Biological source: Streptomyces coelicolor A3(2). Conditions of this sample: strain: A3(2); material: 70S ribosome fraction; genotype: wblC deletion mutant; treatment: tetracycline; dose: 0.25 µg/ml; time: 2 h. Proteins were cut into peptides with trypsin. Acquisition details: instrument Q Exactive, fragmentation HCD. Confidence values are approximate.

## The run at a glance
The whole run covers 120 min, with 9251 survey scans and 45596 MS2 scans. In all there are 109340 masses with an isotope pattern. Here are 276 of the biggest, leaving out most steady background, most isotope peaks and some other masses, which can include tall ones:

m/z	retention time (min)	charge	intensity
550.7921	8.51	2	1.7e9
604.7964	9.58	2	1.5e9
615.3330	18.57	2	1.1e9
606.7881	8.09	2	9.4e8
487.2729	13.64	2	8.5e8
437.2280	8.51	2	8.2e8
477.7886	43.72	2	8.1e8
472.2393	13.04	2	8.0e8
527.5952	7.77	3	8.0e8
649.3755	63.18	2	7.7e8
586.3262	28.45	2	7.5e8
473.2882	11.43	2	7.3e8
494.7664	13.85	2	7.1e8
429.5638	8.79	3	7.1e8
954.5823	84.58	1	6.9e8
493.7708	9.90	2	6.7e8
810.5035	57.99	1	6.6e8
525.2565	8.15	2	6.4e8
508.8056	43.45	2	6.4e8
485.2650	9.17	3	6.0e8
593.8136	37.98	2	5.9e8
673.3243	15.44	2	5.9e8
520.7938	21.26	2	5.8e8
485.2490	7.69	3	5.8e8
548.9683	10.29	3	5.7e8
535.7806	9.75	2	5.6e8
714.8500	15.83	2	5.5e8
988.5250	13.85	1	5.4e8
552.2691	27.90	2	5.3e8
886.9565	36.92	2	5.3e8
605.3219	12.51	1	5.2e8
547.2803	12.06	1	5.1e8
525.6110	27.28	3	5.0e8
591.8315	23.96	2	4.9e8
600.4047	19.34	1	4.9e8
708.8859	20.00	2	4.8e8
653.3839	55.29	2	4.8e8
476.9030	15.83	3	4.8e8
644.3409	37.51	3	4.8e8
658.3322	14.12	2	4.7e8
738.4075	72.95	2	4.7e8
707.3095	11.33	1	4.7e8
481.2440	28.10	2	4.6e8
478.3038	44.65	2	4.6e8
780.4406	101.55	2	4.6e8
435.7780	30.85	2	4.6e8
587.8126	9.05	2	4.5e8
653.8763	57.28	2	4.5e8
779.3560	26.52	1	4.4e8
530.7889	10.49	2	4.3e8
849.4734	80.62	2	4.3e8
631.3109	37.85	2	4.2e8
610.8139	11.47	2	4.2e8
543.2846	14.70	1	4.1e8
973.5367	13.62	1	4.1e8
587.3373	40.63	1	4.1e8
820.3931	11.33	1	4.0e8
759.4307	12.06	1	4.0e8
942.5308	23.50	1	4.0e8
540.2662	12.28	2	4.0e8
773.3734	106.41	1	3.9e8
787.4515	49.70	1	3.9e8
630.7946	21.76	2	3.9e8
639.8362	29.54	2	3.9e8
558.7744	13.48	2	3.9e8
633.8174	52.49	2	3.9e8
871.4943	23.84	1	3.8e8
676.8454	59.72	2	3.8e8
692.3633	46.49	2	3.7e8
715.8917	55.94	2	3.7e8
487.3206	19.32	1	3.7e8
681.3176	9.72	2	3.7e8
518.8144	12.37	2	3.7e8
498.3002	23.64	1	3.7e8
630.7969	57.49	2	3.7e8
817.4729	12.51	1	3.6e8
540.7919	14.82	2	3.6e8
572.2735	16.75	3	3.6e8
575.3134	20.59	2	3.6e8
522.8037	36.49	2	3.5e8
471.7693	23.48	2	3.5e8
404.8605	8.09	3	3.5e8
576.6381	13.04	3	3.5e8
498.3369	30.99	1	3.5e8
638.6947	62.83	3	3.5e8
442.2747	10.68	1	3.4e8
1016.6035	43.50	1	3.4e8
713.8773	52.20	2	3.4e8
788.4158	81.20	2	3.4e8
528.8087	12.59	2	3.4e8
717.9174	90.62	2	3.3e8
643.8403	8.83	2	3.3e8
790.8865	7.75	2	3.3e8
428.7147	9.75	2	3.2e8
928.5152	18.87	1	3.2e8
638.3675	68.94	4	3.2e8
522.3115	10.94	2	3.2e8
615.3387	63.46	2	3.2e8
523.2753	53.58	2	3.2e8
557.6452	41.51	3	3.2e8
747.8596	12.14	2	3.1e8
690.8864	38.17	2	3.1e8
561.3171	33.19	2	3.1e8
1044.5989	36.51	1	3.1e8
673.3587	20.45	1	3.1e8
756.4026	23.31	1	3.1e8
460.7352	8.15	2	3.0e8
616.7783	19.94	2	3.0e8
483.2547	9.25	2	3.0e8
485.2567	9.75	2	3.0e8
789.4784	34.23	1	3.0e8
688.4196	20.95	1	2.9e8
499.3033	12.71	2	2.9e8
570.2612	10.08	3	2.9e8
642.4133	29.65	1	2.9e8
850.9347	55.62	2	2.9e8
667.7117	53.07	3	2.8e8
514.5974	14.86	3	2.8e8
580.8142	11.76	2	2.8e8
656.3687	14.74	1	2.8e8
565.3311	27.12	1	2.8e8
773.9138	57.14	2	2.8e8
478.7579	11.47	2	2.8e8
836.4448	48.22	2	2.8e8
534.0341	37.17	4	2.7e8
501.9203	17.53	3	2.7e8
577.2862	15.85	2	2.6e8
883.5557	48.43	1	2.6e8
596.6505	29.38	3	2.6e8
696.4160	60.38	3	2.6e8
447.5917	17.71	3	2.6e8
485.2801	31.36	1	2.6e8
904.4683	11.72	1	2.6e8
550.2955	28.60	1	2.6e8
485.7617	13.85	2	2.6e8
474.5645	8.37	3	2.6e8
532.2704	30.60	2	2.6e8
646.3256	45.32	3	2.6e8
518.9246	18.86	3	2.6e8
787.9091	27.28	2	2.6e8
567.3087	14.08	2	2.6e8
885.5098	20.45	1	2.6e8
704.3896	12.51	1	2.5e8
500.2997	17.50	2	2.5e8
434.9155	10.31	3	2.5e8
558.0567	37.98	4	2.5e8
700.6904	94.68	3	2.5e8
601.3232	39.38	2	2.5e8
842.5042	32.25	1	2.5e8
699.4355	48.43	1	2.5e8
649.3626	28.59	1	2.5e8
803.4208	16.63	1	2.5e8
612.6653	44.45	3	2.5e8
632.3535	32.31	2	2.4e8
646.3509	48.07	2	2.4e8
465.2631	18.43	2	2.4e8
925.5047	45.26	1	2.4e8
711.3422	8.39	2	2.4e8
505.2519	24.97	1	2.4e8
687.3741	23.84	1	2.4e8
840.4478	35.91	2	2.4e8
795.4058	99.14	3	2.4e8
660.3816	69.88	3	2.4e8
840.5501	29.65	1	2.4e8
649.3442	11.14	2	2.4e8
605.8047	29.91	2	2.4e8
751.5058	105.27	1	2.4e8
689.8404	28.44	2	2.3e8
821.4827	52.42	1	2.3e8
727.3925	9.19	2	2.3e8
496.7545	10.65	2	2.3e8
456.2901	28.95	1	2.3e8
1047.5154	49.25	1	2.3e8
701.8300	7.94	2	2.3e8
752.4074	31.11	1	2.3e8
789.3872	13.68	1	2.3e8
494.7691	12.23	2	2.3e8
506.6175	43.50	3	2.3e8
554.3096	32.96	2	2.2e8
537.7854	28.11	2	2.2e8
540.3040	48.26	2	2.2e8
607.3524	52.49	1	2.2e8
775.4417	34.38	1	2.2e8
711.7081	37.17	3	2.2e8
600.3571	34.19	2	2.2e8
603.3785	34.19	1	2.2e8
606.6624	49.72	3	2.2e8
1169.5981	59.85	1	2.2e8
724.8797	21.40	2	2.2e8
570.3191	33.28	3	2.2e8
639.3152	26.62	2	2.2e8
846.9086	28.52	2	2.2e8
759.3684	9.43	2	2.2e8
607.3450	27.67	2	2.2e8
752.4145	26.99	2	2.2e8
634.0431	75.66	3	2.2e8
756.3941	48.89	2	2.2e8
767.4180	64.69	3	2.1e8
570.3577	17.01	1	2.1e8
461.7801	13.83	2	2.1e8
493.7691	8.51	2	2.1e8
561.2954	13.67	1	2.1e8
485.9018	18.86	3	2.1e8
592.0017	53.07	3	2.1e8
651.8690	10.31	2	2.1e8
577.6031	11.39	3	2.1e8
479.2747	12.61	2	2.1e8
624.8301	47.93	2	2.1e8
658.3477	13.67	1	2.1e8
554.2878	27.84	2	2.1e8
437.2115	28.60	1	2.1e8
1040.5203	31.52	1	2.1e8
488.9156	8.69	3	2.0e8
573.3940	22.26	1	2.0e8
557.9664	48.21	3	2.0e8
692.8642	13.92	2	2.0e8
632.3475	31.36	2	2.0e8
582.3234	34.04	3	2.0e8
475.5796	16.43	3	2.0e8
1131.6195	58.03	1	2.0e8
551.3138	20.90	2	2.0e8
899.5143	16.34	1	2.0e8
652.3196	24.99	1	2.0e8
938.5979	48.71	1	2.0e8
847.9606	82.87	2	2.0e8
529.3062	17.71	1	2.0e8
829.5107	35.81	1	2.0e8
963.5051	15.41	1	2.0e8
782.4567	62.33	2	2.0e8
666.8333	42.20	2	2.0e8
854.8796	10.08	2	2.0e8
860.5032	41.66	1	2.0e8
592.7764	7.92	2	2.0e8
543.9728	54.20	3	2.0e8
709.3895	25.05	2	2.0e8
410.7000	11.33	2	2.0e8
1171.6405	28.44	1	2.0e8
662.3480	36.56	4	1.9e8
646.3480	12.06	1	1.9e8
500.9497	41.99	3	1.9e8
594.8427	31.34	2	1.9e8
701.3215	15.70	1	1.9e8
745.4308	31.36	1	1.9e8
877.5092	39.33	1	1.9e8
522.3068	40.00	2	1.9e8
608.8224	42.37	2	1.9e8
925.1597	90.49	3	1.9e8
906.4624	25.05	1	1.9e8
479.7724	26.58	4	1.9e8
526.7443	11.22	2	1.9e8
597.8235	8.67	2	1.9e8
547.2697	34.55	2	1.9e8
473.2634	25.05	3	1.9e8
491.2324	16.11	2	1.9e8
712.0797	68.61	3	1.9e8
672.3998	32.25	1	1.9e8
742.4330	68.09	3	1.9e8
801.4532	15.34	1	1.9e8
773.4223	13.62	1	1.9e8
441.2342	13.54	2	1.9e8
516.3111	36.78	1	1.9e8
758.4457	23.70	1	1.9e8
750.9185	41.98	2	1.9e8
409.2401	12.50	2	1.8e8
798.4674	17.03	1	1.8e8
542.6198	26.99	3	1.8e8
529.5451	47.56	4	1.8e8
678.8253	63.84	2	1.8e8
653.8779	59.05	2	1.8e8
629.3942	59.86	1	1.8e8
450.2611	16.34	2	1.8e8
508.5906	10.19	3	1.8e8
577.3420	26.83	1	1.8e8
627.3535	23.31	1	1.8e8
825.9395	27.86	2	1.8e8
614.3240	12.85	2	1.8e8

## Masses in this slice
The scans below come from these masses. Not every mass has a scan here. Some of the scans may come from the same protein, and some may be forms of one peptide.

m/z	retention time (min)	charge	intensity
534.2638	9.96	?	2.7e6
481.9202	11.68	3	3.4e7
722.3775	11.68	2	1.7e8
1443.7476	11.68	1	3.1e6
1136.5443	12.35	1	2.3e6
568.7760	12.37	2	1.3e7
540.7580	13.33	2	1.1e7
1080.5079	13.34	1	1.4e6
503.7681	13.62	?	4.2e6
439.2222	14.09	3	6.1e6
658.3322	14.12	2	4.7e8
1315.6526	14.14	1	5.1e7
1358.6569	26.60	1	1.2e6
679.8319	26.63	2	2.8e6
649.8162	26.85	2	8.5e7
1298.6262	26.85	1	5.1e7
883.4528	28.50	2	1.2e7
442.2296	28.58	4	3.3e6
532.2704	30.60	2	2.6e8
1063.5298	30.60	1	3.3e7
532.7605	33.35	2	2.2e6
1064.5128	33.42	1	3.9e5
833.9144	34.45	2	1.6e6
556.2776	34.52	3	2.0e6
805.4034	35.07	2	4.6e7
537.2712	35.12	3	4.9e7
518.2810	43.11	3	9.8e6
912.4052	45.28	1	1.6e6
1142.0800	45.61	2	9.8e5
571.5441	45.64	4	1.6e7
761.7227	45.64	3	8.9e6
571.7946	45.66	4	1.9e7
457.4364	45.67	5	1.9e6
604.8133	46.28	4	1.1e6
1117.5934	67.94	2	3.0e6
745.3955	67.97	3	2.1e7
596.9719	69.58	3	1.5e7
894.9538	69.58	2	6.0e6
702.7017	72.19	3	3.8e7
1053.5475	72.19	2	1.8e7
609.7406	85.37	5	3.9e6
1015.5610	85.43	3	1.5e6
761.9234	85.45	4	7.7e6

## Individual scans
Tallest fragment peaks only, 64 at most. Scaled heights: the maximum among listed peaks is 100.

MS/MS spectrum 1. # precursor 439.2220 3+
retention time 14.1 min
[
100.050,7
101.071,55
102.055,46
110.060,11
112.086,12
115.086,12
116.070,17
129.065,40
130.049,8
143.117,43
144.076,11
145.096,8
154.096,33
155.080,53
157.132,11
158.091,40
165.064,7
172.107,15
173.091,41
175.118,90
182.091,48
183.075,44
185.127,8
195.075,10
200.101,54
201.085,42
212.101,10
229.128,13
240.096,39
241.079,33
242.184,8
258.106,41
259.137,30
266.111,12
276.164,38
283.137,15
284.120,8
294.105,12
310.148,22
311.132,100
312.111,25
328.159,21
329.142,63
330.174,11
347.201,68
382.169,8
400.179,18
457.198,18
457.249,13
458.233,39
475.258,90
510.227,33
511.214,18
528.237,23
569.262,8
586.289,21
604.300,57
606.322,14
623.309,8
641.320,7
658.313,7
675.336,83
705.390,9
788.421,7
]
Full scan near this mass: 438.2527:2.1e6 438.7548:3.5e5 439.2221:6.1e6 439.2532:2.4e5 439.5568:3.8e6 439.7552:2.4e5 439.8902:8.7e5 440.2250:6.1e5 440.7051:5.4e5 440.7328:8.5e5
Fragment assignments: {"b3-NH3": 311.132, "y4": 475.258, "y1": 175.118, "y6": 675.336, "y3": 347.201, "int AQE": 329.142, "y5": 604.300, "a1": 101.071, "b2": 200.101, "int AT-H2O": 155.080, "b2-H2O": 182.091, "E immonium": 102.055, "b2-NH3": 183.075, "int EA": 201.085, "int AT": 173.091, "int QE": 258.106, "y1-NH3": 158.091, "int QE-H2O": 240.096, "y4-NH3": 458.233, "y2": 276.164, "b5-H2O": 510.227, "y2-NH3": 259.137, "b5": 528.237, "b3-H2O": 310.148, "y5-H2O": 586.289, "b3": 328.159, "b5-NH3": 511.214, "int AQEA": 400.179, "b4": 457.198, "a2": 172.107, "y4-H2O(2+)": 229.128, "y4-H2O": 457.249, "R-NH3 immonium": 112.086, "int AI-CO": 157.132, "y3-NH3": 330.174, "b6-H2O": 623.309, "int AI": 185.127, "int AT-CO": 145.096, "b6": 641.320, "y6-NH3": 658.313, "y7": 788.421}
Peptide: QAQEAIAEQATR
Match confidence: 99%

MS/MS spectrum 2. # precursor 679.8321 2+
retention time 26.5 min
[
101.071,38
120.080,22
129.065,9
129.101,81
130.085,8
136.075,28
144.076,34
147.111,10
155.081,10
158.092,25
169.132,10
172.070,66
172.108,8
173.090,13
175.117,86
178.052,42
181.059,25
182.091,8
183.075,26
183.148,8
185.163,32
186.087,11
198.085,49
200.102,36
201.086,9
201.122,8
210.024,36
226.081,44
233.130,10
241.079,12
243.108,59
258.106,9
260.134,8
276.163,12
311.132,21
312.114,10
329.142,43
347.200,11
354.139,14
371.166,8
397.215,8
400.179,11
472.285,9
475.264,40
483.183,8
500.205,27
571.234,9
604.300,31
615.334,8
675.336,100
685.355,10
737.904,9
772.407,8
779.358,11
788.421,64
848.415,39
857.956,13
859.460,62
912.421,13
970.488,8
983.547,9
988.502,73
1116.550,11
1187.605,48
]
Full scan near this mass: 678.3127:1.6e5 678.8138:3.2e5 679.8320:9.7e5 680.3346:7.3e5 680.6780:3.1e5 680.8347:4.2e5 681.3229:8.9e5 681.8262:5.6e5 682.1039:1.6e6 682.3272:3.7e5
Against scan 1, the neutral mass is about 43.01 Da heavier. Shared peaks include scan 1's y1, y2, y3, y4, y5, y6 and y7. Shifted by that mass: scan 1's b2 to 243.108, b3 to 371.166, b4 to 500.205, b5 to 571.234.
Fragment assignments: {"y6": 675.336, "y1": 175.117, "y9": 988.502, "b1": 172.070, "y7": 788.421, "y8": 859.460, "b2": 243.108, "y11": 1187.605, "b2-NH3": 226.081, "int AQE": 329.142, "y4": 475.264, "Q immonium": 101.071, "int AQ": 200.102, "a1": 144.076, "y5": 604.300, "b4": 500.205, "int EA-H2O": 183.075, "y1-NH3": 158.092, "int AQE-H2O": 311.132, "b3-NH3": 354.139, "int AT": 173.090, "y2": 276.163, "y10": 1116.550, "y3": 347.200, "int AQEA": 400.179, "int AT-H2O": 155.081, "int QE": 258.106, "int EA": 201.086, "b5": 571.234, "b4-NH3": 483.183, "b3": 371.166, "y9-H2O": 970.488, "int AQ-CO": 172.108}
Peptide: [Carbamyl]-QAQEAIAEQATR
Match confidence: 90%

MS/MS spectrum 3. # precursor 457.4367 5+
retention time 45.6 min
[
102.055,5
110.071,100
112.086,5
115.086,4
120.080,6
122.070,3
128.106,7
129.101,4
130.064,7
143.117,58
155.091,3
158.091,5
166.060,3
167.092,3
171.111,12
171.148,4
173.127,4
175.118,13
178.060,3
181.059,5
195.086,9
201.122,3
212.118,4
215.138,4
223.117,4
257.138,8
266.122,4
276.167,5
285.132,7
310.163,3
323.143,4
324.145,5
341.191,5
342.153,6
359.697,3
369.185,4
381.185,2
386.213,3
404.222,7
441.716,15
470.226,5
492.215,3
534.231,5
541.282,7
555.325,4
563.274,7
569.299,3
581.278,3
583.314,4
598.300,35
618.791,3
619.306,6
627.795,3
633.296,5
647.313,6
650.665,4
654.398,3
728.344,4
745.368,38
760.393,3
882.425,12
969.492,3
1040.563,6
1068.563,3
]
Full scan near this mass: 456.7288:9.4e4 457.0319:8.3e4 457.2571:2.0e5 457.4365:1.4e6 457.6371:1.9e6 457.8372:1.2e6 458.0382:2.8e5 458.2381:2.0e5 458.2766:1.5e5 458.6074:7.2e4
Fragment assignments: {"H immonium": 110.071, "a2": 143.117, "y6": 745.368, "y5": 598.300, "y7(2+)": 441.716, "y1": 175.118, "y7": 882.425, "b2": 171.111, "int GH": 195.086, "int HF-CO": 257.138, "y3": 404.222, "int HF": 285.132, "y4": 541.282, "y10(2+)": 563.274, "int HFG": 342.153, "F immonium": 120.080, "E immonium": 102.055, "R-NH3 immonium": 112.086, "y1-NH3": 158.091, "int TM[Oxidation]RE": 534.231, "y2": 276.167, "int GHQ": 323.143, "int VT-CO": 173.127, "int HQ": 266.122, "y6-NH3": 728.344, "int GH-CO": 167.092, "y3-H2O": 386.213, "y11-H2O(2+)": 618.791, "y5-NH3": 581.278, "y11(2+)": 627.795, "int VT": 201.122, "int SGVH": 381.185}
Peptide: AVVTM[Oxidation]RELLESGVHFGHQTR
Match confidence: 99%

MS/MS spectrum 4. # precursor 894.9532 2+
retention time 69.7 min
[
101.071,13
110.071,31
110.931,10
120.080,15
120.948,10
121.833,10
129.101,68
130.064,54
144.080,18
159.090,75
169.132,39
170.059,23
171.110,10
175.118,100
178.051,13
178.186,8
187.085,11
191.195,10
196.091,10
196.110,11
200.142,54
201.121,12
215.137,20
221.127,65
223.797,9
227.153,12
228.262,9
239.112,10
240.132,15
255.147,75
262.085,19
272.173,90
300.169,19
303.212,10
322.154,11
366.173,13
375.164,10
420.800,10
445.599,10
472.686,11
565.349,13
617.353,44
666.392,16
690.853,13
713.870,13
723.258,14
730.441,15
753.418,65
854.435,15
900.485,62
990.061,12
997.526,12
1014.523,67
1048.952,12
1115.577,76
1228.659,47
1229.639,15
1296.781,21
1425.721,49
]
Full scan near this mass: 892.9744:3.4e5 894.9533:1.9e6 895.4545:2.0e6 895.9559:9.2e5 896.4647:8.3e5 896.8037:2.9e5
Fragment assignments: {"y1": 175.118, "a2": 272.173, "y9": 1115.577, "W immonium": 159.090, "y8": 1014.523, "y6": 753.418, "y7": 900.485, "y10": 1228.659, "int LT": 215.137, "int GGM[Oxidation]": 262.085, "b2": 300.169, "y5": 666.392, "F immonium": 120.080, "y4": 565.349, "int TV": 201.121, "y2": 303.212, "int LG": 171.110, "int LGGM[Oxidation]": 375.164}
Peptide: WLGGM[Oxidation]LTNFSTVYKR
Match confidence: 99%

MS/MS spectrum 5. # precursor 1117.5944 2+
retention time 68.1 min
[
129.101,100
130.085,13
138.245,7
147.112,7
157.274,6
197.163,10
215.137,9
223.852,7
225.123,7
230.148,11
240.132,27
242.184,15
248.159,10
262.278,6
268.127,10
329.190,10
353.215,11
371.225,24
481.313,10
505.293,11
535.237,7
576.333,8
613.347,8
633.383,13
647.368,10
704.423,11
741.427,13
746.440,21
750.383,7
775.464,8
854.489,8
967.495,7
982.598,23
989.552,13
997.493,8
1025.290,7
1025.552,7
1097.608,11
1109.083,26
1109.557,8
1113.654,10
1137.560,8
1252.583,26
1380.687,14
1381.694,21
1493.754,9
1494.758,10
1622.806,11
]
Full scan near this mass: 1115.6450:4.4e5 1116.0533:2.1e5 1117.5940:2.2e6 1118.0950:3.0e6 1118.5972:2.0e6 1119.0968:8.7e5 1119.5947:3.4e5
Fragment assignments: {"y1-H2O": 129.101, "precursor-NH3(2+)": 1109.083, "b3": 371.225, "y13+i": 1381.694, "b2": 242.184, "y13": 1380.687, "y10": 989.552, "y1-NH3": 130.085, "y6": 633.383, "b3-H2O": 353.215, "y7": 704.423, "b7": 854.489, "y8": 775.464, "b5": 613.347, "y1": 147.112}
Peptide: LKELEQIDFEDVAASGLTKK
Match confidence: 98%

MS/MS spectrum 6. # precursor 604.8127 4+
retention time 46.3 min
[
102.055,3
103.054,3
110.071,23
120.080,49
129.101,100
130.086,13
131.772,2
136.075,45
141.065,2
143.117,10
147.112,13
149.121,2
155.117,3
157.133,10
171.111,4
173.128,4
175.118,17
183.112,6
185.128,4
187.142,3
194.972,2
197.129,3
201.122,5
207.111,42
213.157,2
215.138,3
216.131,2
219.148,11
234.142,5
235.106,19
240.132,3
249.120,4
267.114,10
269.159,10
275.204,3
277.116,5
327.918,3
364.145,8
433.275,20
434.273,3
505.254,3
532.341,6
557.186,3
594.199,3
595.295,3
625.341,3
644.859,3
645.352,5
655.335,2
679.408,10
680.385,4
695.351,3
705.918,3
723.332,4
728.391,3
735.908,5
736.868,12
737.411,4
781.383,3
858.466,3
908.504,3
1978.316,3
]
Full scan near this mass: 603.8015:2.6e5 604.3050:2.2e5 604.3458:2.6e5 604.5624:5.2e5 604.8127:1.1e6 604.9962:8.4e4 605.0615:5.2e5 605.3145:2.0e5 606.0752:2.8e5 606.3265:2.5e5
Fragment assignments: {"y1-H2O": 129.101, "F immonium": 120.080, "Y immonium": 136.075, "a2": 207.111, "H immonium": 110.071, "y4": 433.275, "b2": 235.106, "y1": 147.112, "y1-NH3": 130.086, "b14-H2O(2+)": 736.868, "int VA-CO": 143.117, "y6": 679.408, "b3": 364.145, "int TV-H2O": 183.112, "y5": 532.341, "int TV": 201.122, "int EF": 277.116, "int VA": 171.111, "int TV-CO": 173.128, "int EF-CO": 249.120, "E immonium": 102.055, "y2": 275.204}
Peptide: AYEFVKETVAHGGTVM[Oxidation]FVGTKK via the M+1 peak
Match confidence: 90%

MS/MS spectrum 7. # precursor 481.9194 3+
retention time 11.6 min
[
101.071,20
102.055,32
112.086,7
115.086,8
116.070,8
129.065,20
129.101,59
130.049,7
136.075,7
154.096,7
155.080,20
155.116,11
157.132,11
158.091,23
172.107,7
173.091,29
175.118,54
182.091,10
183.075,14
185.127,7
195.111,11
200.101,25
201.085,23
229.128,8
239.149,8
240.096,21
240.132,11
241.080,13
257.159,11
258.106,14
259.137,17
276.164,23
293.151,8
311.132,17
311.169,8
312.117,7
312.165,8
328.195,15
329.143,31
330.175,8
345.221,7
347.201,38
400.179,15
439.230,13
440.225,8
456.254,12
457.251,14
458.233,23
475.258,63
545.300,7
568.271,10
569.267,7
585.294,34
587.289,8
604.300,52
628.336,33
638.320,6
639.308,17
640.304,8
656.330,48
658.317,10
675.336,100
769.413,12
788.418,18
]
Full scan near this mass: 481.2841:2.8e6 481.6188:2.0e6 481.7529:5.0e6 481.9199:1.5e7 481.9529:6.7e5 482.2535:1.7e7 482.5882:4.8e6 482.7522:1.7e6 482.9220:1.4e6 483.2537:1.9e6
Relative to scan 1, this peptide measures about 128.09 Da heavier. Recurring here: scan 1's y1, y2, y3, y4, y5, y6 and y7. Shifted by that mass: scan 1's b2 to 328.195 (b3 here), b3 to 456.254 (b4 here), b4 to 585.294 (b5 here), b5 to 656.330 (b6 here), b6 to 769.413 (b7 here).
Fragment assignments: {"y6": 675.336, "y4": 475.258, "y1": 175.118, "y5": 604.300, "b6": 656.330, "y3": 347.201, "b5": 585.294, "a6": 628.336, "E immonium": 102.055, "int AQE": 329.143, "int AT": 173.091, "int QA": 200.101, "int EA": 201.085, "y1-NH3": 158.091, "y2": 276.164, "y4-NH3": 458.233, "int QE-H2O": 240.096, "Q immonium": 101.071, "int AT-H2O": 155.080, "y7": 788.418, "int AQE-H2O": 311.132, "b6-NH3": 639.308, "y2-NH3": 259.137, "int AQEA": 400.179, "b3": 328.195, "int QE": 258.106, "y4-H2O": 457.251, "int EA-H2O": 183.075, "b4-NH3": 439.230, "b4": 456.254, "b7": 769.413, "int AI-CO": 157.132, "b2-NH3": 240.132, "b2": 257.159, "b5-NH3": 568.271, "y6-NH3": 658.317, "y3-NH3": 330.175, "y4-H2O(2+)": 229.128, "b3-NH3": 311.169, "b5(2+)": 293.151, "b2-H2O": 239.149, "int QA-CO": 172.107, "R-NH3 immonium": 112.086, "int AI": 185.127, "b6-H2O": 638.320}
Peptide: KQAQEAIAEQATR
Match confidence: 99%

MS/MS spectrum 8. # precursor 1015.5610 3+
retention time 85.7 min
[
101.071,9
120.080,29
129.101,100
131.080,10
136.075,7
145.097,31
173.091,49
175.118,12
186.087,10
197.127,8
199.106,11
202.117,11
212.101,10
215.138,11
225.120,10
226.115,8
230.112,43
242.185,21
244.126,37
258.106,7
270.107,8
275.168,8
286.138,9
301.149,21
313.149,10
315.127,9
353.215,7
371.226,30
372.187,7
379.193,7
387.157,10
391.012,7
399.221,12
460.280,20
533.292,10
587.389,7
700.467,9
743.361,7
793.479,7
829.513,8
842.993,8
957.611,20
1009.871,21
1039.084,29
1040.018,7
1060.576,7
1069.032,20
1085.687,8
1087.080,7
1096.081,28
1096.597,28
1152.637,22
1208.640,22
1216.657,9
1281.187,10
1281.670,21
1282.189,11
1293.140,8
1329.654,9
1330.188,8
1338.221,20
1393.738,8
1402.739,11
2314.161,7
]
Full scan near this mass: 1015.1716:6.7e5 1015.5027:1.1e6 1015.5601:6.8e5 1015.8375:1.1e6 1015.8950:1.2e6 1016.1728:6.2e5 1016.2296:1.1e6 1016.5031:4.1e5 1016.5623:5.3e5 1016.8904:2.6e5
Against scan 5, this peptide measures about 810.49 Da heavier. The peaks in common include that scan's b2 and b3. Moved by the same mass: that scan's y1 to 957.611 (y8 here).
Fragment assignments: {"int AAS": 230.112, "b3": 371.226, "F immonium": 120.080, "y20(2+)": 1096.081, "y21(2+)": 1152.637, "precursor-NH3(3+)": 1009.871, "b2": 242.185, "y8": 957.611, "y1": 175.118, "y23(2+)": 1281.187, "int AAS-H2O": 212.101, "y22(2+)": 1216.657, "y6": 700.467, "int DVA": 286.138, "Q immonium": 101.071, "y25-NH3(2+)": 1393.738, "y7": 829.513, "y9": 1085.687, "y20-H2O(2+)": 1087.080, "y5": 587.389, "b3-H2O": 353.215, "y15(2+)": 793.479}
Peptide: LKELEQIDFEDVAASGLTKKELLVLSR
Match confidence: 99%

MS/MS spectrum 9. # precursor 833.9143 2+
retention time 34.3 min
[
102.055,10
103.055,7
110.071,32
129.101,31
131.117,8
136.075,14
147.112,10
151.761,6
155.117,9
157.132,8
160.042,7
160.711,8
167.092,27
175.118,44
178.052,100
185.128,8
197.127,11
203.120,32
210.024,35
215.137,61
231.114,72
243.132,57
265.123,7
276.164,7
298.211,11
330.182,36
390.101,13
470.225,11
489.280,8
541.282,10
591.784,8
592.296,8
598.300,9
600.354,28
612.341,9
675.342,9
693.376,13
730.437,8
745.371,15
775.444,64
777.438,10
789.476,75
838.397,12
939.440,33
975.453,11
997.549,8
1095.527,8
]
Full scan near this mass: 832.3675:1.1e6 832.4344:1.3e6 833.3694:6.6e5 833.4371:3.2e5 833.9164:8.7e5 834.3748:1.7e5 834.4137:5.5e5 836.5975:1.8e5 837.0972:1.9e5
Compared with scan 3, the neutral mass is about 616.33 Da lighter. Recurring here: that scan's y1, y2, y4, y5 and y6.
Fragment assignments: {"a2": 215.137, "b2": 243.132, "y1": 175.118, "y7": 939.440, "H immonium": 110.071, "y6": 745.371, "y7(2+)": 470.225, "a1": 102.055, "y4": 541.282, "y5": 598.300, "y10(2+)": 591.784, "y9": 1095.527, "y2": 276.164}
Peptide: ELLESGVH[Carbamidomethyl]FGHQTR
Match confidence: 90%

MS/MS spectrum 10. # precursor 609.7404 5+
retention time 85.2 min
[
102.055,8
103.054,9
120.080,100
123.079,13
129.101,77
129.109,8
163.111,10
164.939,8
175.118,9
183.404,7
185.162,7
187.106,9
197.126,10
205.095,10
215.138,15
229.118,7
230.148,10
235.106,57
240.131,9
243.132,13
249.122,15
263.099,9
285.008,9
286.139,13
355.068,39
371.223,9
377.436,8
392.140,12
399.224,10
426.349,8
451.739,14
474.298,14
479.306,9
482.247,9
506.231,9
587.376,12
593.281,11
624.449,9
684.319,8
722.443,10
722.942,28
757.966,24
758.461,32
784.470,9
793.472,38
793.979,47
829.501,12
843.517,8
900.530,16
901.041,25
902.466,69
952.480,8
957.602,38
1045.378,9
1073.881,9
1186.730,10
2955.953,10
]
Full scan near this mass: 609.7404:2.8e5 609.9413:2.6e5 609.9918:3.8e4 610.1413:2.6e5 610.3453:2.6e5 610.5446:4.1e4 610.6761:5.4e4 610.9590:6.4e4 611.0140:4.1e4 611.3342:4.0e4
Same neutral mass as scan 8, at another charge and at about the same time. The peaks in common include scan 8's b3, y1, y5, y7, y8 and y15(2+).
Fragment assignments: {"F immonium": 120.080, "y15(2+)+i": 793.979, "y8": 957.602, "y15(2+)": 793.472, "y14(2+)+i": 758.461, "y14(2+)": 757.966, "y17(2+)": 900.530, "y4": 474.298, "int DVA": 286.139, "y7": 829.501, "int DFE": 392.140, "y5": 587.376, "y13(2+)": 722.443, "y10": 1186.730, "y15-H2O(2+)": 784.470, "y1": 175.118, "b3": 371.223, "y8(2+)": 479.306, "b8-NH3": 952.480, "E immonium": 102.055}
Peptide: LKELEQIDFEDVAASGLTKKELLVLSR
Match confidence: 90%

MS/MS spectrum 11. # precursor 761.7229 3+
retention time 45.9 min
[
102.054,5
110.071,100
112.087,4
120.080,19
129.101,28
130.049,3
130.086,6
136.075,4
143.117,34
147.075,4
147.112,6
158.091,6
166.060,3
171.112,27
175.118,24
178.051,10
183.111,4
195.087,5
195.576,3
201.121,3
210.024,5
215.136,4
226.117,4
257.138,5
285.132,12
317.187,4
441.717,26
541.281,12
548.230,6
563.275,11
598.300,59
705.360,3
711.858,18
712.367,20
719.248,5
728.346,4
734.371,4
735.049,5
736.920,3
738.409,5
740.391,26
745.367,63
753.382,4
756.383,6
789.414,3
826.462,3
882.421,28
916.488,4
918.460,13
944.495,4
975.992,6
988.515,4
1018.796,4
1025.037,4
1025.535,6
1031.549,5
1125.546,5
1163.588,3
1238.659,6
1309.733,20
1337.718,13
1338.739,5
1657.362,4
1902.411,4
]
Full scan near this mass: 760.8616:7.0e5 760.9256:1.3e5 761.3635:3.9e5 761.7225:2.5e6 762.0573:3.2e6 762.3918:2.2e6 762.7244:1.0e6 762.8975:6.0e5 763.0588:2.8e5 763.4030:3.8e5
The same neutral mass as scan 3, in a different charge state and at about the same time. Shared peaks include scan 3's b2, y1, y4, y5, y6, y7, y7(2+) and y10(2+).
Fragment assignments: {"H immonium": 110.071, "y6": 745.367, "y5": 598.300, "a2": 143.117, "y7": 882.421, "b2": 171.112, "precursor-CH4SO(3+)": 740.391, "y7(2+)": 441.717, "y1": 175.118, "F immonium": 120.080, "y4": 541.281, "int HF": 285.132, "y10(2+)": 563.275, "b12-CH4SO": 1238.659, "y1-NH3": 158.091, "E immonium": 102.054, "int GH": 195.087, "y10": 1125.546, "int HF-CO": 257.138, "y6-NH3": 728.346, "b8": 916.488, "R-NH3 immonium": 112.087, "int VT-H2O": 183.111, "int VT": 201.121}
Peptide: AVVTM[Oxidation]RELLESGVHFGHQTR
Match confidence: 90%

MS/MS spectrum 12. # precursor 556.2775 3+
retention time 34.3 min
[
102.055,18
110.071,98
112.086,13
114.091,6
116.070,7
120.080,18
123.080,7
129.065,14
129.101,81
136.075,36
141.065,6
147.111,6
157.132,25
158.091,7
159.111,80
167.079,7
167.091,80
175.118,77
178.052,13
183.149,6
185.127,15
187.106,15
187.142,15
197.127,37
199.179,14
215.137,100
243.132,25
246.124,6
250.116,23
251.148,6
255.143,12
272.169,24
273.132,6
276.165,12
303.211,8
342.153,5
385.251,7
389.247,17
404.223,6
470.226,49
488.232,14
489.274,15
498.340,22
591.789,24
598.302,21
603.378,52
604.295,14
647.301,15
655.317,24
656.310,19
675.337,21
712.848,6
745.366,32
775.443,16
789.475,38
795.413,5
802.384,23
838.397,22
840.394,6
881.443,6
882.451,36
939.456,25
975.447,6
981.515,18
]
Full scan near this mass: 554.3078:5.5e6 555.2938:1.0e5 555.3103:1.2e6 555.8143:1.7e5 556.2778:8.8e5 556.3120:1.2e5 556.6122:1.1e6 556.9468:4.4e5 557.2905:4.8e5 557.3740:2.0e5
The same neutral mass as scan 9, in a different charge state and at about the same time. A modification may sit on another residue here, which would move the fragments between the two sites. The peaks in common include that scan's b2, y1, y2, y7, y7(2+) and y10(2+).
Fragment assignments: {"a2": 215.137, "H immonium": 110.071, "y1": 175.118, "y7(2+)": 470.226, "b2": 243.132, "y7": 939.456, "y5": 655.317, "y10(2+)": 591.789, "y6": 802.384, "y4": 598.302, "y11(2+)": 656.310, "a1": 102.055, "F immonium": 120.080, "y11-H2O(2+)": 647.301, "R-NH3 immonium": 112.086, "y2": 276.165, "y1-NH3": 158.091, "y3": 404.223, "y12(2+)": 712.848, "int HFG": 342.153}
Peptide: ELLESGVHFGH[Carbamidomethyl]QTR
Match confidence: 65%
Other candidates: ELLESGVH[Carbamidomethyl]FGHQTR (5%)
Too few site-determining ions to place the modification firmly.

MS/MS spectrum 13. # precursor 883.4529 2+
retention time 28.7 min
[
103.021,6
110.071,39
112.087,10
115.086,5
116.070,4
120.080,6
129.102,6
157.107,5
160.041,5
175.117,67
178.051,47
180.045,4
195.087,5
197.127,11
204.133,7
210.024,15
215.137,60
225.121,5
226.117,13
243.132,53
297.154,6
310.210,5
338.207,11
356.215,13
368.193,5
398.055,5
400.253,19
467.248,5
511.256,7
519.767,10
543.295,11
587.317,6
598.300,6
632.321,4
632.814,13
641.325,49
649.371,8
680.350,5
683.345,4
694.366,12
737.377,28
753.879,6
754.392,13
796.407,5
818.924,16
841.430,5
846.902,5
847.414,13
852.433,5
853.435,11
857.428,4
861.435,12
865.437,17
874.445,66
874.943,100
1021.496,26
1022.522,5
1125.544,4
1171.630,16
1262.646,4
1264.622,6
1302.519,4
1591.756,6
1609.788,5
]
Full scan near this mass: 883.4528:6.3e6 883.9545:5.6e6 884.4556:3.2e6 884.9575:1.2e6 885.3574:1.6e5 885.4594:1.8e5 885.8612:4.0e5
Relative to scan 9, this peptide measures about 99.08 Da heavier. The peaks in common include that scan's b2 and y1. Moved by the same mass, divided by the ion's charge: that scan's y7(2+) to 519.767 (y8(2+) here), y10(2+) to 641.325 (y11(2+) here).
Fragment assignments: {"precursor-NH3(2+)": 874.943, "y1": 175.117, "precursor-H2O(2+)": 874.445, "a2": 215.137, "b2": 243.132, "y11(2+)": 641.325, "H immonium": 110.071, "y6-NH3": 737.377, "y8-NH3": 1021.496, "b8": 865.437, "y14(2+)": 818.924, "b3": 356.215, "y6": 754.392, "y11-NH3(2+)": 632.814, "b8-H2O": 847.414, "y4-NH3": 543.295, "b3-H2O": 338.207, "y8(2+)": 519.767, "R-NH3 immonium": 112.087, "y8-NH3(2+)": 511.256, "F immonium": 120.080, "y11-NH3": 1264.622, "y13-NH3(2+)": 753.879, "b2-H2O": 225.121, "y5-NH3": 680.350, "b14(2+)": 796.407, "b4-H2O": 467.248, "y1-H2O": 157.107, "int GH": 195.087, "y11-H2O(2+)": 632.321}
Peptide: ELLESGVHFGHQTRR
Match confidence: 99%

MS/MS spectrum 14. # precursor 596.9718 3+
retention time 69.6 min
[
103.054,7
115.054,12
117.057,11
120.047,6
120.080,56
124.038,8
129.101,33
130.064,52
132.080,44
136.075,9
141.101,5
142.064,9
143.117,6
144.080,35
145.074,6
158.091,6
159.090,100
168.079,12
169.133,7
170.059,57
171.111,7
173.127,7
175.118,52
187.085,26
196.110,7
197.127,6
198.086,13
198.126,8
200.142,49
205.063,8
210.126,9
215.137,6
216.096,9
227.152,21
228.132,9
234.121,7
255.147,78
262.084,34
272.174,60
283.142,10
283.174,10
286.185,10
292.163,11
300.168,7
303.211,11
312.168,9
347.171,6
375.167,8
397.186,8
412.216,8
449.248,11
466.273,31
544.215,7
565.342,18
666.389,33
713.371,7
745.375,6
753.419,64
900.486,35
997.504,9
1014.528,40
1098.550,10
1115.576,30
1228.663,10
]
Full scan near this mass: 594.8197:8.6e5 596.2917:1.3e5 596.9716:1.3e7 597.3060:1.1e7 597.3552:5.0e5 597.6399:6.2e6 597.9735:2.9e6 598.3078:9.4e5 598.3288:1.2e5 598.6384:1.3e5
Same neutral mass as scan 4, at another charge and at about the same time. Recurring here: that scan's y2, y4, y5, y6, y7, y8, y9 and y10.
Fragment assignments: {"W immonium": 159.090, "y6": 753.419, "a2": 272.174, "F immonium": 120.080, "y1": 175.118, "y8": 1014.528, "y7": 900.486, "int GGM[Oxidation]": 262.084, "y5": 666.389, "y3": 466.273, "y9": 1115.576, "y4": 565.342, "int TN-H2O": 198.086, "y2": 303.211, "y3-NH3": 449.248, "int YK": 292.163, "y10": 1228.663, "y9-NH3": 1098.550, "y4(2+)": 283.174, "y2-NH3": 286.185, "int LGG": 228.132, "Y immonium": 136.075, "y8-NH3": 997.504, "int TN": 216.096, "int LGGM[Oxidation]": 375.167, "int GM[Oxidation]": 205.063, "b2": 300.168, "y13-CH4SO(2+)": 713.371, "int LG": 171.111, "y1-NH3": 158.091, "int LT-H2O": 197.127, "int LT": 215.137, "y13(2+)": 745.375, "int LG-CO": 143.117}
Peptide: WLGGM[Oxidation]LTNFSTVYKR
Match confidence: 99%

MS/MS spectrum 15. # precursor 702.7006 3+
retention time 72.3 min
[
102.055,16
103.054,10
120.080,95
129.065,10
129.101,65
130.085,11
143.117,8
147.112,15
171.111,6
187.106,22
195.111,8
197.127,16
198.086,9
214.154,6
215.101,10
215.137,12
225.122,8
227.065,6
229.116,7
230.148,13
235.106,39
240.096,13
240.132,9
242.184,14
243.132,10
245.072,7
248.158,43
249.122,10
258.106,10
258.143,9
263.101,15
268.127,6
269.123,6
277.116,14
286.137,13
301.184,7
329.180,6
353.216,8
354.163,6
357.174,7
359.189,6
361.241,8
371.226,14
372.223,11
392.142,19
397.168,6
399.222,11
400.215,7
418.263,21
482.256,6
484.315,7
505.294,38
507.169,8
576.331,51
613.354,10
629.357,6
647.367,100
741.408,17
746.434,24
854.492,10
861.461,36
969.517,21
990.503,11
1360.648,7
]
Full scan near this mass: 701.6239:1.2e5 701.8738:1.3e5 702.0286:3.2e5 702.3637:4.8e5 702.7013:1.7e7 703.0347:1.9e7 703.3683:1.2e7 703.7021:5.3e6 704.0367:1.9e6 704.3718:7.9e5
Against scan 5, this peptide measures about 128.09 Da lighter. The peaks in common include that scan's b2, b3, b5, b7 and y1. Shifted by that mass: scan 5's y6 to 505.294 (y5 here), y7 to 576.331 (y6 here), y8 to 647.367 (y7 here), y10 to 861.461 (y9 here).
Fragment assignments: {"y7": 647.367, "F immonium": 120.080, "y1-H2O": 129.101, "y6": 576.331, "y2": 248.158, "int DF-CO": 235.106, "y5": 505.294, "y9": 861.461, "y8": 746.434, "int DV-CO": 187.106, "y4": 418.263, "b8": 969.517, "int DFE": 392.142, "b6": 741.408, "E immonium": 102.055, "int LT-H2O": 197.127, "y1": 147.112, "int DF": 263.101, "b2": 242.184, "int FE": 277.116, "b3": 371.226, "y2-H2O": 230.148, "int DVA": 286.137, "int EQ-H2O": 240.096, "int LT": 215.137, "y10": 990.503, "y1-NH3": 130.085, "int EQ": 258.106, "b7": 854.492, "int EL": 243.132, "int FE-CO": 249.122, "int DV": 215.101, "b5": 613.354, "int KE-H2O": 240.132, "int KE": 258.143, "int DFED": 507.169, "int EL-H2O": 225.122, "b3-H2O": 353.216, "y3": 361.241, "int VA-CO": 143.117, "int QID": 357.174, "b11": 1360.648, "int ID": 229.116, "int VA": 171.111, "y7-H2O": 629.357, "int SGLT": 359.189, "int VAAS": 329.180}
Peptide: LKELEQIDFEDVAASGLTK
Match confidence: 99%

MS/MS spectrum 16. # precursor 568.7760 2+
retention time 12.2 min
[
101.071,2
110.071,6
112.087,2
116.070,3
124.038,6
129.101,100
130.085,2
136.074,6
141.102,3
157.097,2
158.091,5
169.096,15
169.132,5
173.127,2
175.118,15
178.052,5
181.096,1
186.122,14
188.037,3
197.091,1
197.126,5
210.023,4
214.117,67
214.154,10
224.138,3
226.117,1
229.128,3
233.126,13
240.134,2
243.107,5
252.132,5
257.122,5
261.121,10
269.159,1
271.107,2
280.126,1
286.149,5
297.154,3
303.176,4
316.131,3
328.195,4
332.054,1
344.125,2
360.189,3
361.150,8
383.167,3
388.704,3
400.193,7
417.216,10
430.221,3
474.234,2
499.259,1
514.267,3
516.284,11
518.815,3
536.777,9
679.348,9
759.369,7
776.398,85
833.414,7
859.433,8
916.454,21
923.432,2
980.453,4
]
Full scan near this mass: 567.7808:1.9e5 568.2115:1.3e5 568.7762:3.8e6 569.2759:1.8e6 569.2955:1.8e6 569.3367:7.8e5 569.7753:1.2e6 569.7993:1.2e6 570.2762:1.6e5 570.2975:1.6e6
Fragment assignments: {"a1": 129.101, "y6": 776.398, "b2": 214.117, "y8-CH4SO": 916.454, "y1": 175.118, "a2": 186.122, "int PY-CO": 233.126, "y4": 516.284, "int PY": 261.121, "y3": 417.216, "precursor-CH4SO(2+)": 536.777, "y5": 679.348, "y7-CH4SO": 859.433, "b3": 361.150, "y3-NH3": 400.193, "y6-NH3": 759.369, "Y immonium": 136.074, "y1-NH3": 158.091, "int NQ": 243.107, "y2-NH3": 286.149, "y8": 980.453, "y2": 303.176, "y6(2+)": 388.704, "int PYV": 360.189, "b3-CH4SO": 297.154, "y7": 923.432, "int PYVN": 474.234, "Q immonium": 101.071, "R-NH3 immonium": 112.087, "b1": 157.097, "y4-NH3": 499.259}
Peptide: [Carbamidomethyl]-VGM[Oxidation]PYVNQR
Match confidence: 85%

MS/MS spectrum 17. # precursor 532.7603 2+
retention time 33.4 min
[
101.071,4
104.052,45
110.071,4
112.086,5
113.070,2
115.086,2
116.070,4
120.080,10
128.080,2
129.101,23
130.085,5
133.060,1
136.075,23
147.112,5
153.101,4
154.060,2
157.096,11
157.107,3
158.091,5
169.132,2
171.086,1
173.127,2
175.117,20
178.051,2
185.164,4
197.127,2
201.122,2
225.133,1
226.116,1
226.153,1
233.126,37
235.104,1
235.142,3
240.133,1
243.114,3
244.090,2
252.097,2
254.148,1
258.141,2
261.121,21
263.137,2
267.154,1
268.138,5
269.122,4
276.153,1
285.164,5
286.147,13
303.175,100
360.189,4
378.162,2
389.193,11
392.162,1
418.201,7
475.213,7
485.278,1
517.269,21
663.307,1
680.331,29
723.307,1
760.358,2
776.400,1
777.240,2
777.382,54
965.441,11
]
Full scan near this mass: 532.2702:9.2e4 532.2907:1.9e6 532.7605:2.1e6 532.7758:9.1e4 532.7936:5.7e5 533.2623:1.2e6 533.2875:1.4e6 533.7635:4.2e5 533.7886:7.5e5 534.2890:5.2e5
Fragment assignments: {"y2": 303.175, "y6": 777.382, "M immonium": 104.052, "int PY-CO": 233.126, "y5": 680.331, "Y immonium": 136.075, "a2": 129.101, "y4": 517.269, "int PY": 261.121, "y1": 175.117, "y2-NH3": 286.147, "y6(2+)": 389.193, "y8": 965.441, "b2": 157.096, "int PYVN[Deamidated]": 475.213, "y3": 418.201, "y1-NH3": 158.091, "y2-H2O": 285.164, "R-NH3 immonium": 112.086, "int PYV": 360.189, "Q immonium": 101.071, "int YV-CO": 235.142, "y1-H2O": 157.107, "int N[Deamidated]Q": 244.090, "y6-NH3": 760.358, "int YVN[Deamidated]": 378.162, "int YV": 263.137, "y5-NH3": 663.307, "int MPY": 392.162}
Peptide: VGMPYVN[Deamidated]QR
Match confidence: 99%

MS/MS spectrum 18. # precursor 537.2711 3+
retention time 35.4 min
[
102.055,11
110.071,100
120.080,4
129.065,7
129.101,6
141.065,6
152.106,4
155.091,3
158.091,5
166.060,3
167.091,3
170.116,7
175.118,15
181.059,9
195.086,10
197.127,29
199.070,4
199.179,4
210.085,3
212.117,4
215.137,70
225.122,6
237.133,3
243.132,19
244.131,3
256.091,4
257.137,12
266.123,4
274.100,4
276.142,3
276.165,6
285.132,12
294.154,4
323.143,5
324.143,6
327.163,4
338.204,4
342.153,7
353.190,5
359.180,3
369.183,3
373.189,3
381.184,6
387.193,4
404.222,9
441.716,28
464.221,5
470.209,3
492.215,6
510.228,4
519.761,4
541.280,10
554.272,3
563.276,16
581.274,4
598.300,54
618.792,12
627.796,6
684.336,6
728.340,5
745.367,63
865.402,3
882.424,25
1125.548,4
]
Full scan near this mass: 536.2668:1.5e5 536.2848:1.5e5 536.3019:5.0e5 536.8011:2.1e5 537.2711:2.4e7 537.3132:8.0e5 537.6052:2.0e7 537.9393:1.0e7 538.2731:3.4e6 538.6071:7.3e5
Relative to scan 9, this peptide measures about 57.02 Da lighter. The peaks in common include scan 9's b2, y1, y2, y4, y5 and y6. Shifted by that mass, divided by the ion's charge: scan 9's y7 to 882.424, y7(2+) to 441.716, y10(2+) to 563.276.
Fragment assignments: {"H immonium": 110.071, "a2": 215.137, "y6": 745.367, "y5": 598.300, "y7(2+)": 441.716, "y7": 882.424, "b2": 243.132, "y10(2+)": 563.276, "y1": 175.118, "int HF-CO": 257.137, "y11-H2O(2+)": 618.792, "int HF": 285.132, "a1": 102.055, "y4": 541.280, "int GH": 195.086, "y3": 404.222, "int HFG": 342.153, "int SGVH": 381.184, "y11(2+)": 627.796, "y2": 276.165, "y12(2+)": 684.336, "b2-H2O": 225.122, "y1-NH3": 158.091, "int GHQ": 323.143, "y6-NH3": 728.340, "int HQ": 266.123, "y3-NH3": 387.193, "int GVH": 294.154, "F immonium": 120.080, "y5-NH3": 581.274, "y9(2+)": 519.761, "int ESG-H2O": 256.091, "b3-H2O": 338.204, "y10": 1125.548, "int ESG": 274.100, "y6(2+)": 373.189, "int GH-CO": 167.091, "int FGHQ": 470.209, "y7-NH3": 865.402, "int VH": 237.133, "b5-H2O": 554.272}
Peptide: ELLESGVHFGHQTR
Match confidence: 99%

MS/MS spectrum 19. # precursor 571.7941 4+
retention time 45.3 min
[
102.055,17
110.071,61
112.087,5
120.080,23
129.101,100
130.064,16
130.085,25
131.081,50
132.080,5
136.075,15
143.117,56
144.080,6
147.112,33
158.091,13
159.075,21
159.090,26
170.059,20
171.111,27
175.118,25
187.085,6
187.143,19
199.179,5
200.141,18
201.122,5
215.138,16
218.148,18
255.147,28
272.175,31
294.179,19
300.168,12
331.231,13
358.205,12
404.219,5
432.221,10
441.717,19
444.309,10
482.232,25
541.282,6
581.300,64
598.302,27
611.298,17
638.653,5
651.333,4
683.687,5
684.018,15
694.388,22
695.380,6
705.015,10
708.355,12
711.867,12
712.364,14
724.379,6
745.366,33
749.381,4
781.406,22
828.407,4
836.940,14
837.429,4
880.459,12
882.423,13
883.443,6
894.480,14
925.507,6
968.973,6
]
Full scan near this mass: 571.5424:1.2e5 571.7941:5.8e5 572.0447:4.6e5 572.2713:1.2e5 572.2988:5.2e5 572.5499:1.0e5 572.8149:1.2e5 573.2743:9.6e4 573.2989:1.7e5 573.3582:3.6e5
Fragment assignments: {"H immonium": 110.071, "a2": 143.117, "y6": 745.366, "y5": 598.302, "b2": 171.111, "y1": 175.118, "F immonium": 120.080, "y7(2+)": 441.717, "E immonium": 102.055, "y7": 882.423, "y1-NH3": 158.091, "y18(3+)": 705.015, "y15(2+)": 883.443, "y4": 541.282, "R-NH3 immonium": 112.087, "y3": 404.219}
Peptide: AVVTM[Oxidation]RELLESGVHFGHQTR via the M+1 peak
Match confidence: 90%

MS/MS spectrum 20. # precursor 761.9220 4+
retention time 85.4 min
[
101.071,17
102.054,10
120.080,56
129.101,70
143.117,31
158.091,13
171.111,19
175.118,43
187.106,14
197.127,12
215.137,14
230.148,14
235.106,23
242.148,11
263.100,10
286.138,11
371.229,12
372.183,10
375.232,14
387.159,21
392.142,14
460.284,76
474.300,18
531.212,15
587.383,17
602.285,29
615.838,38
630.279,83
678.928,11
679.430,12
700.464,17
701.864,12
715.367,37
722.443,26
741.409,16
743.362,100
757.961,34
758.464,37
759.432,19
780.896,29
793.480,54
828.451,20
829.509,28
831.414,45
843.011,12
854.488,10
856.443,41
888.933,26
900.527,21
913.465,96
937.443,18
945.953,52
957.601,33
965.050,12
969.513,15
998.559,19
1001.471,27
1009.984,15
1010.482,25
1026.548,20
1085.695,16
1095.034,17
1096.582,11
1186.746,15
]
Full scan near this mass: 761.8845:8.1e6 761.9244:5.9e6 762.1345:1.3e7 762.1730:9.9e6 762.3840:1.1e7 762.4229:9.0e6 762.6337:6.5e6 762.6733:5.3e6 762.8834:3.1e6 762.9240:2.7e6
The same neutral mass as scan 8, at another charge and at about the same time. Shared peaks include that scan's b3, y1, y5, y6, y7, y8, y9 and y15(2+).
Fragment assignments: {"F immonium": 120.080, "y15(2+)": 793.480, "y1": 175.118, "y14(2+)+i": 758.464, "y14(2+)": 757.961, "y8": 957.601, "y7": 829.509, "y13(2+)": 722.443, "y17(2+)": 900.527, "y4": 474.300, "Q immonium": 101.071, "y6": 700.464, "y5": 587.383, "y9": 1085.695, "b6": 741.409, "b8": 969.513, "y10": 1186.746, "int DFE": 392.142, "y3": 375.232, "y1-NH3": 158.091, "y16(2+)": 843.011, "b3": 371.229, "y18(2+)": 965.050, "y12(2+)+i": 679.430, "y12(2+)": 678.928, "int DVA": 286.138, "int VAA": 242.148, "b7": 854.488, "E immonium": 102.054}
Peptide: LKELEQIDFEDVAASGLTKKELLVLSR
Match confidence: 99%
Likely co-fragmented peptide: RDDGSVLLGLQNDTASGDISRDLADTLAR/4 at m/z 761.88, with b3 387.159, y4 460.284, b5 531.212, b6 630.279, b7 743.362, y7 759.432, b8 856.443, b9 913.465, b10 1026.548

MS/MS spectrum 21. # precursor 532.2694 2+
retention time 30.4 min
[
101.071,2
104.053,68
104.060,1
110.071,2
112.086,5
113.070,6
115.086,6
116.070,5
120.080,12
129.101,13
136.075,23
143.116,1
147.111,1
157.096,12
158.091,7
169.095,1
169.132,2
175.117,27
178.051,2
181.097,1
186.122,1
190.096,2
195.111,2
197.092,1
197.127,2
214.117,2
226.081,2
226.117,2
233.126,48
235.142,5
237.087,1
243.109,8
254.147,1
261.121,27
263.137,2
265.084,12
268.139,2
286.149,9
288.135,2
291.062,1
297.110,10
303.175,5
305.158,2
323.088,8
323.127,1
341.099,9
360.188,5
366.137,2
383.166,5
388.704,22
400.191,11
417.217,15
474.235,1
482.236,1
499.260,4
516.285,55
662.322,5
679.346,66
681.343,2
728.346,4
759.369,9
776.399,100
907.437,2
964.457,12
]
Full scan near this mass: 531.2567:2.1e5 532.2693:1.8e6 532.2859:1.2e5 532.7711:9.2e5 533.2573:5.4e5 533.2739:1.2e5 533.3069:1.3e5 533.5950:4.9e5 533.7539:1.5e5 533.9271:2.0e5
Relative to scan 17, the neutral mass is about 0.98 Da lighter. Shared peaks include that scan's b2, y1 and y2. Moved by the same mass, divided by the ion's charge: that scan's y3 to 417.217, y4 to 516.285, y5 to 679.346, y6 to 776.399, y6(2+) to 388.704.
Fragment assignments: {"y6": 776.399, "M immonium": 104.053, "y5": 679.346, "y4": 516.285, "int PY-CO": 233.126, "y1": 175.117, "int PY": 261.121, "Y immonium": 136.075, "y6(2+)": 388.704, "y3": 417.217, "a2": 129.101, "y8": 964.457, "b2": 157.096, "y3-NH3": 400.191, "y2-NH3": 286.149, "y6-NH3": 759.369, "y1-NH3": 158.091, "int YV-CO": 235.142, "y2": 303.175, "R-NH3 immonium": 112.086, "y5-NH3": 662.322, "int PYV": 360.188, "y4-NH3": 499.260, "int VN": 214.117, "Q immonium": 101.071, "y7": 907.437, "int YV": 263.137, "b3": 288.135, "int VN-CO": 186.122}
Peptide: VGMPYVNQR
Match confidence: 99%

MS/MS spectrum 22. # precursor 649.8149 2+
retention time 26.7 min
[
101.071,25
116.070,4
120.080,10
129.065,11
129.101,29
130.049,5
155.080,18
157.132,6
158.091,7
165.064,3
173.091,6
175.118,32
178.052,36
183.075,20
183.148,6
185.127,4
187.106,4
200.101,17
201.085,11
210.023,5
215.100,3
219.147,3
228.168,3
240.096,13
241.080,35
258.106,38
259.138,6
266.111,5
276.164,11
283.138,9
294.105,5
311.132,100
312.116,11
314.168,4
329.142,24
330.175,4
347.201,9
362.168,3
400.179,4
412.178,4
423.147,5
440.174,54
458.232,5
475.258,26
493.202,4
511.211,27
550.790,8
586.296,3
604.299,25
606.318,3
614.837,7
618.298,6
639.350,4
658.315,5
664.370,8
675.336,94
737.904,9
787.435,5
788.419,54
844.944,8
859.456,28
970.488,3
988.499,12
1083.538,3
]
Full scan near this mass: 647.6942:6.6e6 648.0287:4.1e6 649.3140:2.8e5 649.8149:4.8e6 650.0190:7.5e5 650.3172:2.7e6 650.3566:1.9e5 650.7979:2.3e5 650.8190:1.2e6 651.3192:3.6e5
Against scan 1, this peptide measures about 17.03 Da lighter. The peaks in common include scan 1's y1, y2, y3, y4, y5, y6 and y7. Shifted by that mass: that scan's b2 to 183.075, b3 to 311.132, b4 to 440.174, b5 to 511.211.
Fragment assignments: {"b3": 311.132, "y6": 675.336, "b4": 440.174, "y7": 788.419, "int QE": 258.106, "y1": 175.118, "y8": 859.456, "b5": 511.211, "y4": 475.258, "y5": 604.299, "Q immonium": 101.071, "int AQE": 329.142, "b2": 183.075, "a2": 155.080, "int AQ": 200.101, "int QE-H2O": 240.096, "y9": 988.499, "int EA": 201.085, "y2": 276.164, "y3": 347.201, "a3": 283.138, "y1-NH3": 158.091, "int AT": 173.091, "int AI-CO": 157.132, "y2-NH3": 259.138, "b3-NH3": 294.105, "y4-NH3": 458.232, "b4-NH3": 423.147, "y6-NH3": 658.315, "a4": 412.178, "int EAI": 314.168, "int AI": 185.127, "y3-NH3": 330.175, "b5-H2O": 493.202, "int AQEA": 400.179, "b2-H2O": 165.064, "y9-H2O": 970.488}
Peptide: [Gln->pyro-Glu]-QAQEAIAEQATR
Match confidence: 99%

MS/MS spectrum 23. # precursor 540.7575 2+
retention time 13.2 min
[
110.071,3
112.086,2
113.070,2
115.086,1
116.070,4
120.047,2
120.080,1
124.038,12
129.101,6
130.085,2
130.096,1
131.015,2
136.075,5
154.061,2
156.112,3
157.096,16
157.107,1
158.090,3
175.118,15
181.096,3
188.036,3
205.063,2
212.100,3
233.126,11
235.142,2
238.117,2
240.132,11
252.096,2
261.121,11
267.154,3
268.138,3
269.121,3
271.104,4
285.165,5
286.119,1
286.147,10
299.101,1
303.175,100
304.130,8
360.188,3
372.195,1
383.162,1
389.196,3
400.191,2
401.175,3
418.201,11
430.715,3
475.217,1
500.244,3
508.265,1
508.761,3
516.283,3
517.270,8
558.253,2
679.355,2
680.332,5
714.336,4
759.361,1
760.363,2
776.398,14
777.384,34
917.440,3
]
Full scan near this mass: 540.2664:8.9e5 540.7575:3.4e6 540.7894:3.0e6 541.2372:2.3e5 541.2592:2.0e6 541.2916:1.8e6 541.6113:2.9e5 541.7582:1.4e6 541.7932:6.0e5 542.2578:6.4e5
Relative to scan 17, the neutral mass is about 15.99 Da heavier. The peaks in common include that scan's b2, y1, y2, y3, y4, y5, y6 and y6(2+).
Fragment assignments: {"y2": 303.175, "y6": 777.384, "b2": 157.096, "y1": 175.118, "int PY-CO": 233.126, "b3-CH4SO": 240.132, "y3": 418.201, "int PY": 261.121, "y2-NH3": 286.147, "b3": 304.130, "y4": 517.270, "a2": 129.101, "y2-H2O": 285.165, "y5": 680.332, "Y immonium": 136.075, "b7-CH4SO": 714.336, "y6(2+)": 389.196, "y1-NH3": 158.090, "y4-NH3": 500.244, "y3-NH3": 401.175, "precursor-CH4SO(2+)": 508.761, "int PYV": 360.188, "y8-CH4SO": 917.440, "y6-NH3": 760.363, "int GM[Oxidation]": 205.063, "R-NH3 immonium": 112.086, "y3-H2O": 400.191, "int PYVN[Deamidated]": 475.217, "b3-H2O": 286.119, "y1-H2O": 157.107}
Peptide: VGM[Oxidation]PYVN[Deamidated]QR
Match confidence: 99%

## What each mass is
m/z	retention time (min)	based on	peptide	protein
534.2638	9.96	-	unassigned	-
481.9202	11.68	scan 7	KQAQEAIAEQATR	rpsB
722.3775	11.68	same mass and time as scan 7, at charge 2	KQAQEAIAEQATR	rpsB
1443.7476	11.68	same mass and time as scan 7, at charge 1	KQAQEAIAEQATR	rpsB
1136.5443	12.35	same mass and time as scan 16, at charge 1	[Carbamidomethyl]-VGM[Oxidation]PYVNQR	rpsB
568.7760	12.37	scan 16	[Carbamidomethyl]-VGM[Oxidation]PYVNQR	rpsB
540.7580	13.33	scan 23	VGM[Oxidation]PYVN[Deamidated]QR	rpsB
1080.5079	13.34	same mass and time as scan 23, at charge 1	VGM[Oxidation]PYVN[Deamidated]QR	rpsB
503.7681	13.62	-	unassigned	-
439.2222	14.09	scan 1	QAQEAIAEQATR	rpsB
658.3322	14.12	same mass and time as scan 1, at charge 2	QAQEAIAEQATR	rpsB
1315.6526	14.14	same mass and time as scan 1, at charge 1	QAQEAIAEQATR	rpsB
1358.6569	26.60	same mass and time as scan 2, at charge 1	[Carbamyl]-QAQEAIAEQATR	rpsB
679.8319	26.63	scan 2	[Carbamyl]-QAQEAIAEQATR	rpsB
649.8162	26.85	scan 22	[Gln->pyro-Glu]-QAQEAIAEQATR	rpsB
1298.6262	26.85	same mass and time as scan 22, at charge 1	[Gln->pyro-Glu]-QAQEAIAEQATR	rpsB
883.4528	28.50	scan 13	ELLESGVHFGHQTRR	rpsB
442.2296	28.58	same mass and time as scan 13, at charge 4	ELLESGVHFGHQTRR	rpsB
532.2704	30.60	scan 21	VGMPYVNQR	rpsB
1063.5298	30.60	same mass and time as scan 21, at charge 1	VGMPYVNQR	rpsB
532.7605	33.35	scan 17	VGMPYVN[Deamidated]QR	rpsB
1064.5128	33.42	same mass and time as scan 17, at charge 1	VGMPYVN[Deamidated]QR	rpsB
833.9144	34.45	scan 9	ELLESGVH[Carbamidomethyl]FGHQTR	rpsB
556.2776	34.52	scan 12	ELLESGVHFGH[Carbamidomethyl]QTR (uncertain)	rpsB, if the peptide is right
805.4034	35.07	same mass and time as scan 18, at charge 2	ELLESGVHFGHQTR	rpsB
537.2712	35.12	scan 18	ELLESGVHFGHQTR	rpsB
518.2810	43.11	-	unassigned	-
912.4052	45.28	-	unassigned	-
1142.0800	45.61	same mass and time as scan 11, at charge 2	AVVTM[Oxidation]RELLESGVHFGHQTR	rpsB
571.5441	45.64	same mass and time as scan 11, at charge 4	AVVTM[Oxidation]RELLESGVHFGHQTR	rpsB
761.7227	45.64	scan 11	AVVTM[Oxidation]RELLESGVHFGHQTR	rpsB
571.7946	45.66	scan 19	AVVTM[Oxidation]RELLESGVHFGHQTR via the M+1 peak	rpsB
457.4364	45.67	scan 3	AVVTM[Oxidation]RELLESGVHFGHQTR	rpsB
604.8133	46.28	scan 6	AYEFVKETVAHGGTVM[Oxidation]FVGTKK via the M+1 peak	rpsB
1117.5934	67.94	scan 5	LKELEQIDFEDVAASGLTKK	rpsB
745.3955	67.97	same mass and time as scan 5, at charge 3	LKELEQIDFEDVAASGLTKK	rpsB
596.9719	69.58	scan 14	WLGGM[Oxidation]LTNFSTVYKR	rpsB
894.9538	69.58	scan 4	WLGGM[Oxidation]LTNFSTVYKR	rpsB
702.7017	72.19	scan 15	LKELEQIDFEDVAASGLTK	rpsB
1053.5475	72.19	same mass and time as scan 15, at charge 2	LKELEQIDFEDVAASGLTK	rpsB
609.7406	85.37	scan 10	LKELEQIDFEDVAASGLTKKELLVLSR	rpsB
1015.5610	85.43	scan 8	LKELEQIDFEDVAASGLTKKELLVLSR	rpsB
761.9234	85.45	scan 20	LKELEQIDFEDVAASGLTKKELLVLSR	rpsB

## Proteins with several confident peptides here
- Scans 1, 2, 3, 4, 5, 6, 7, 8, 9, 10, 11, 13, 14, 15, 16, 17, 18, 19, 20, 21, 22 and 23: 11 peptides of Small ribosomal subunit protein uS2 (rpsB, O31212). These scans cover residues 2-22, 53-110 and 114-140 of its 310 residues. Scan 12 may belong here too.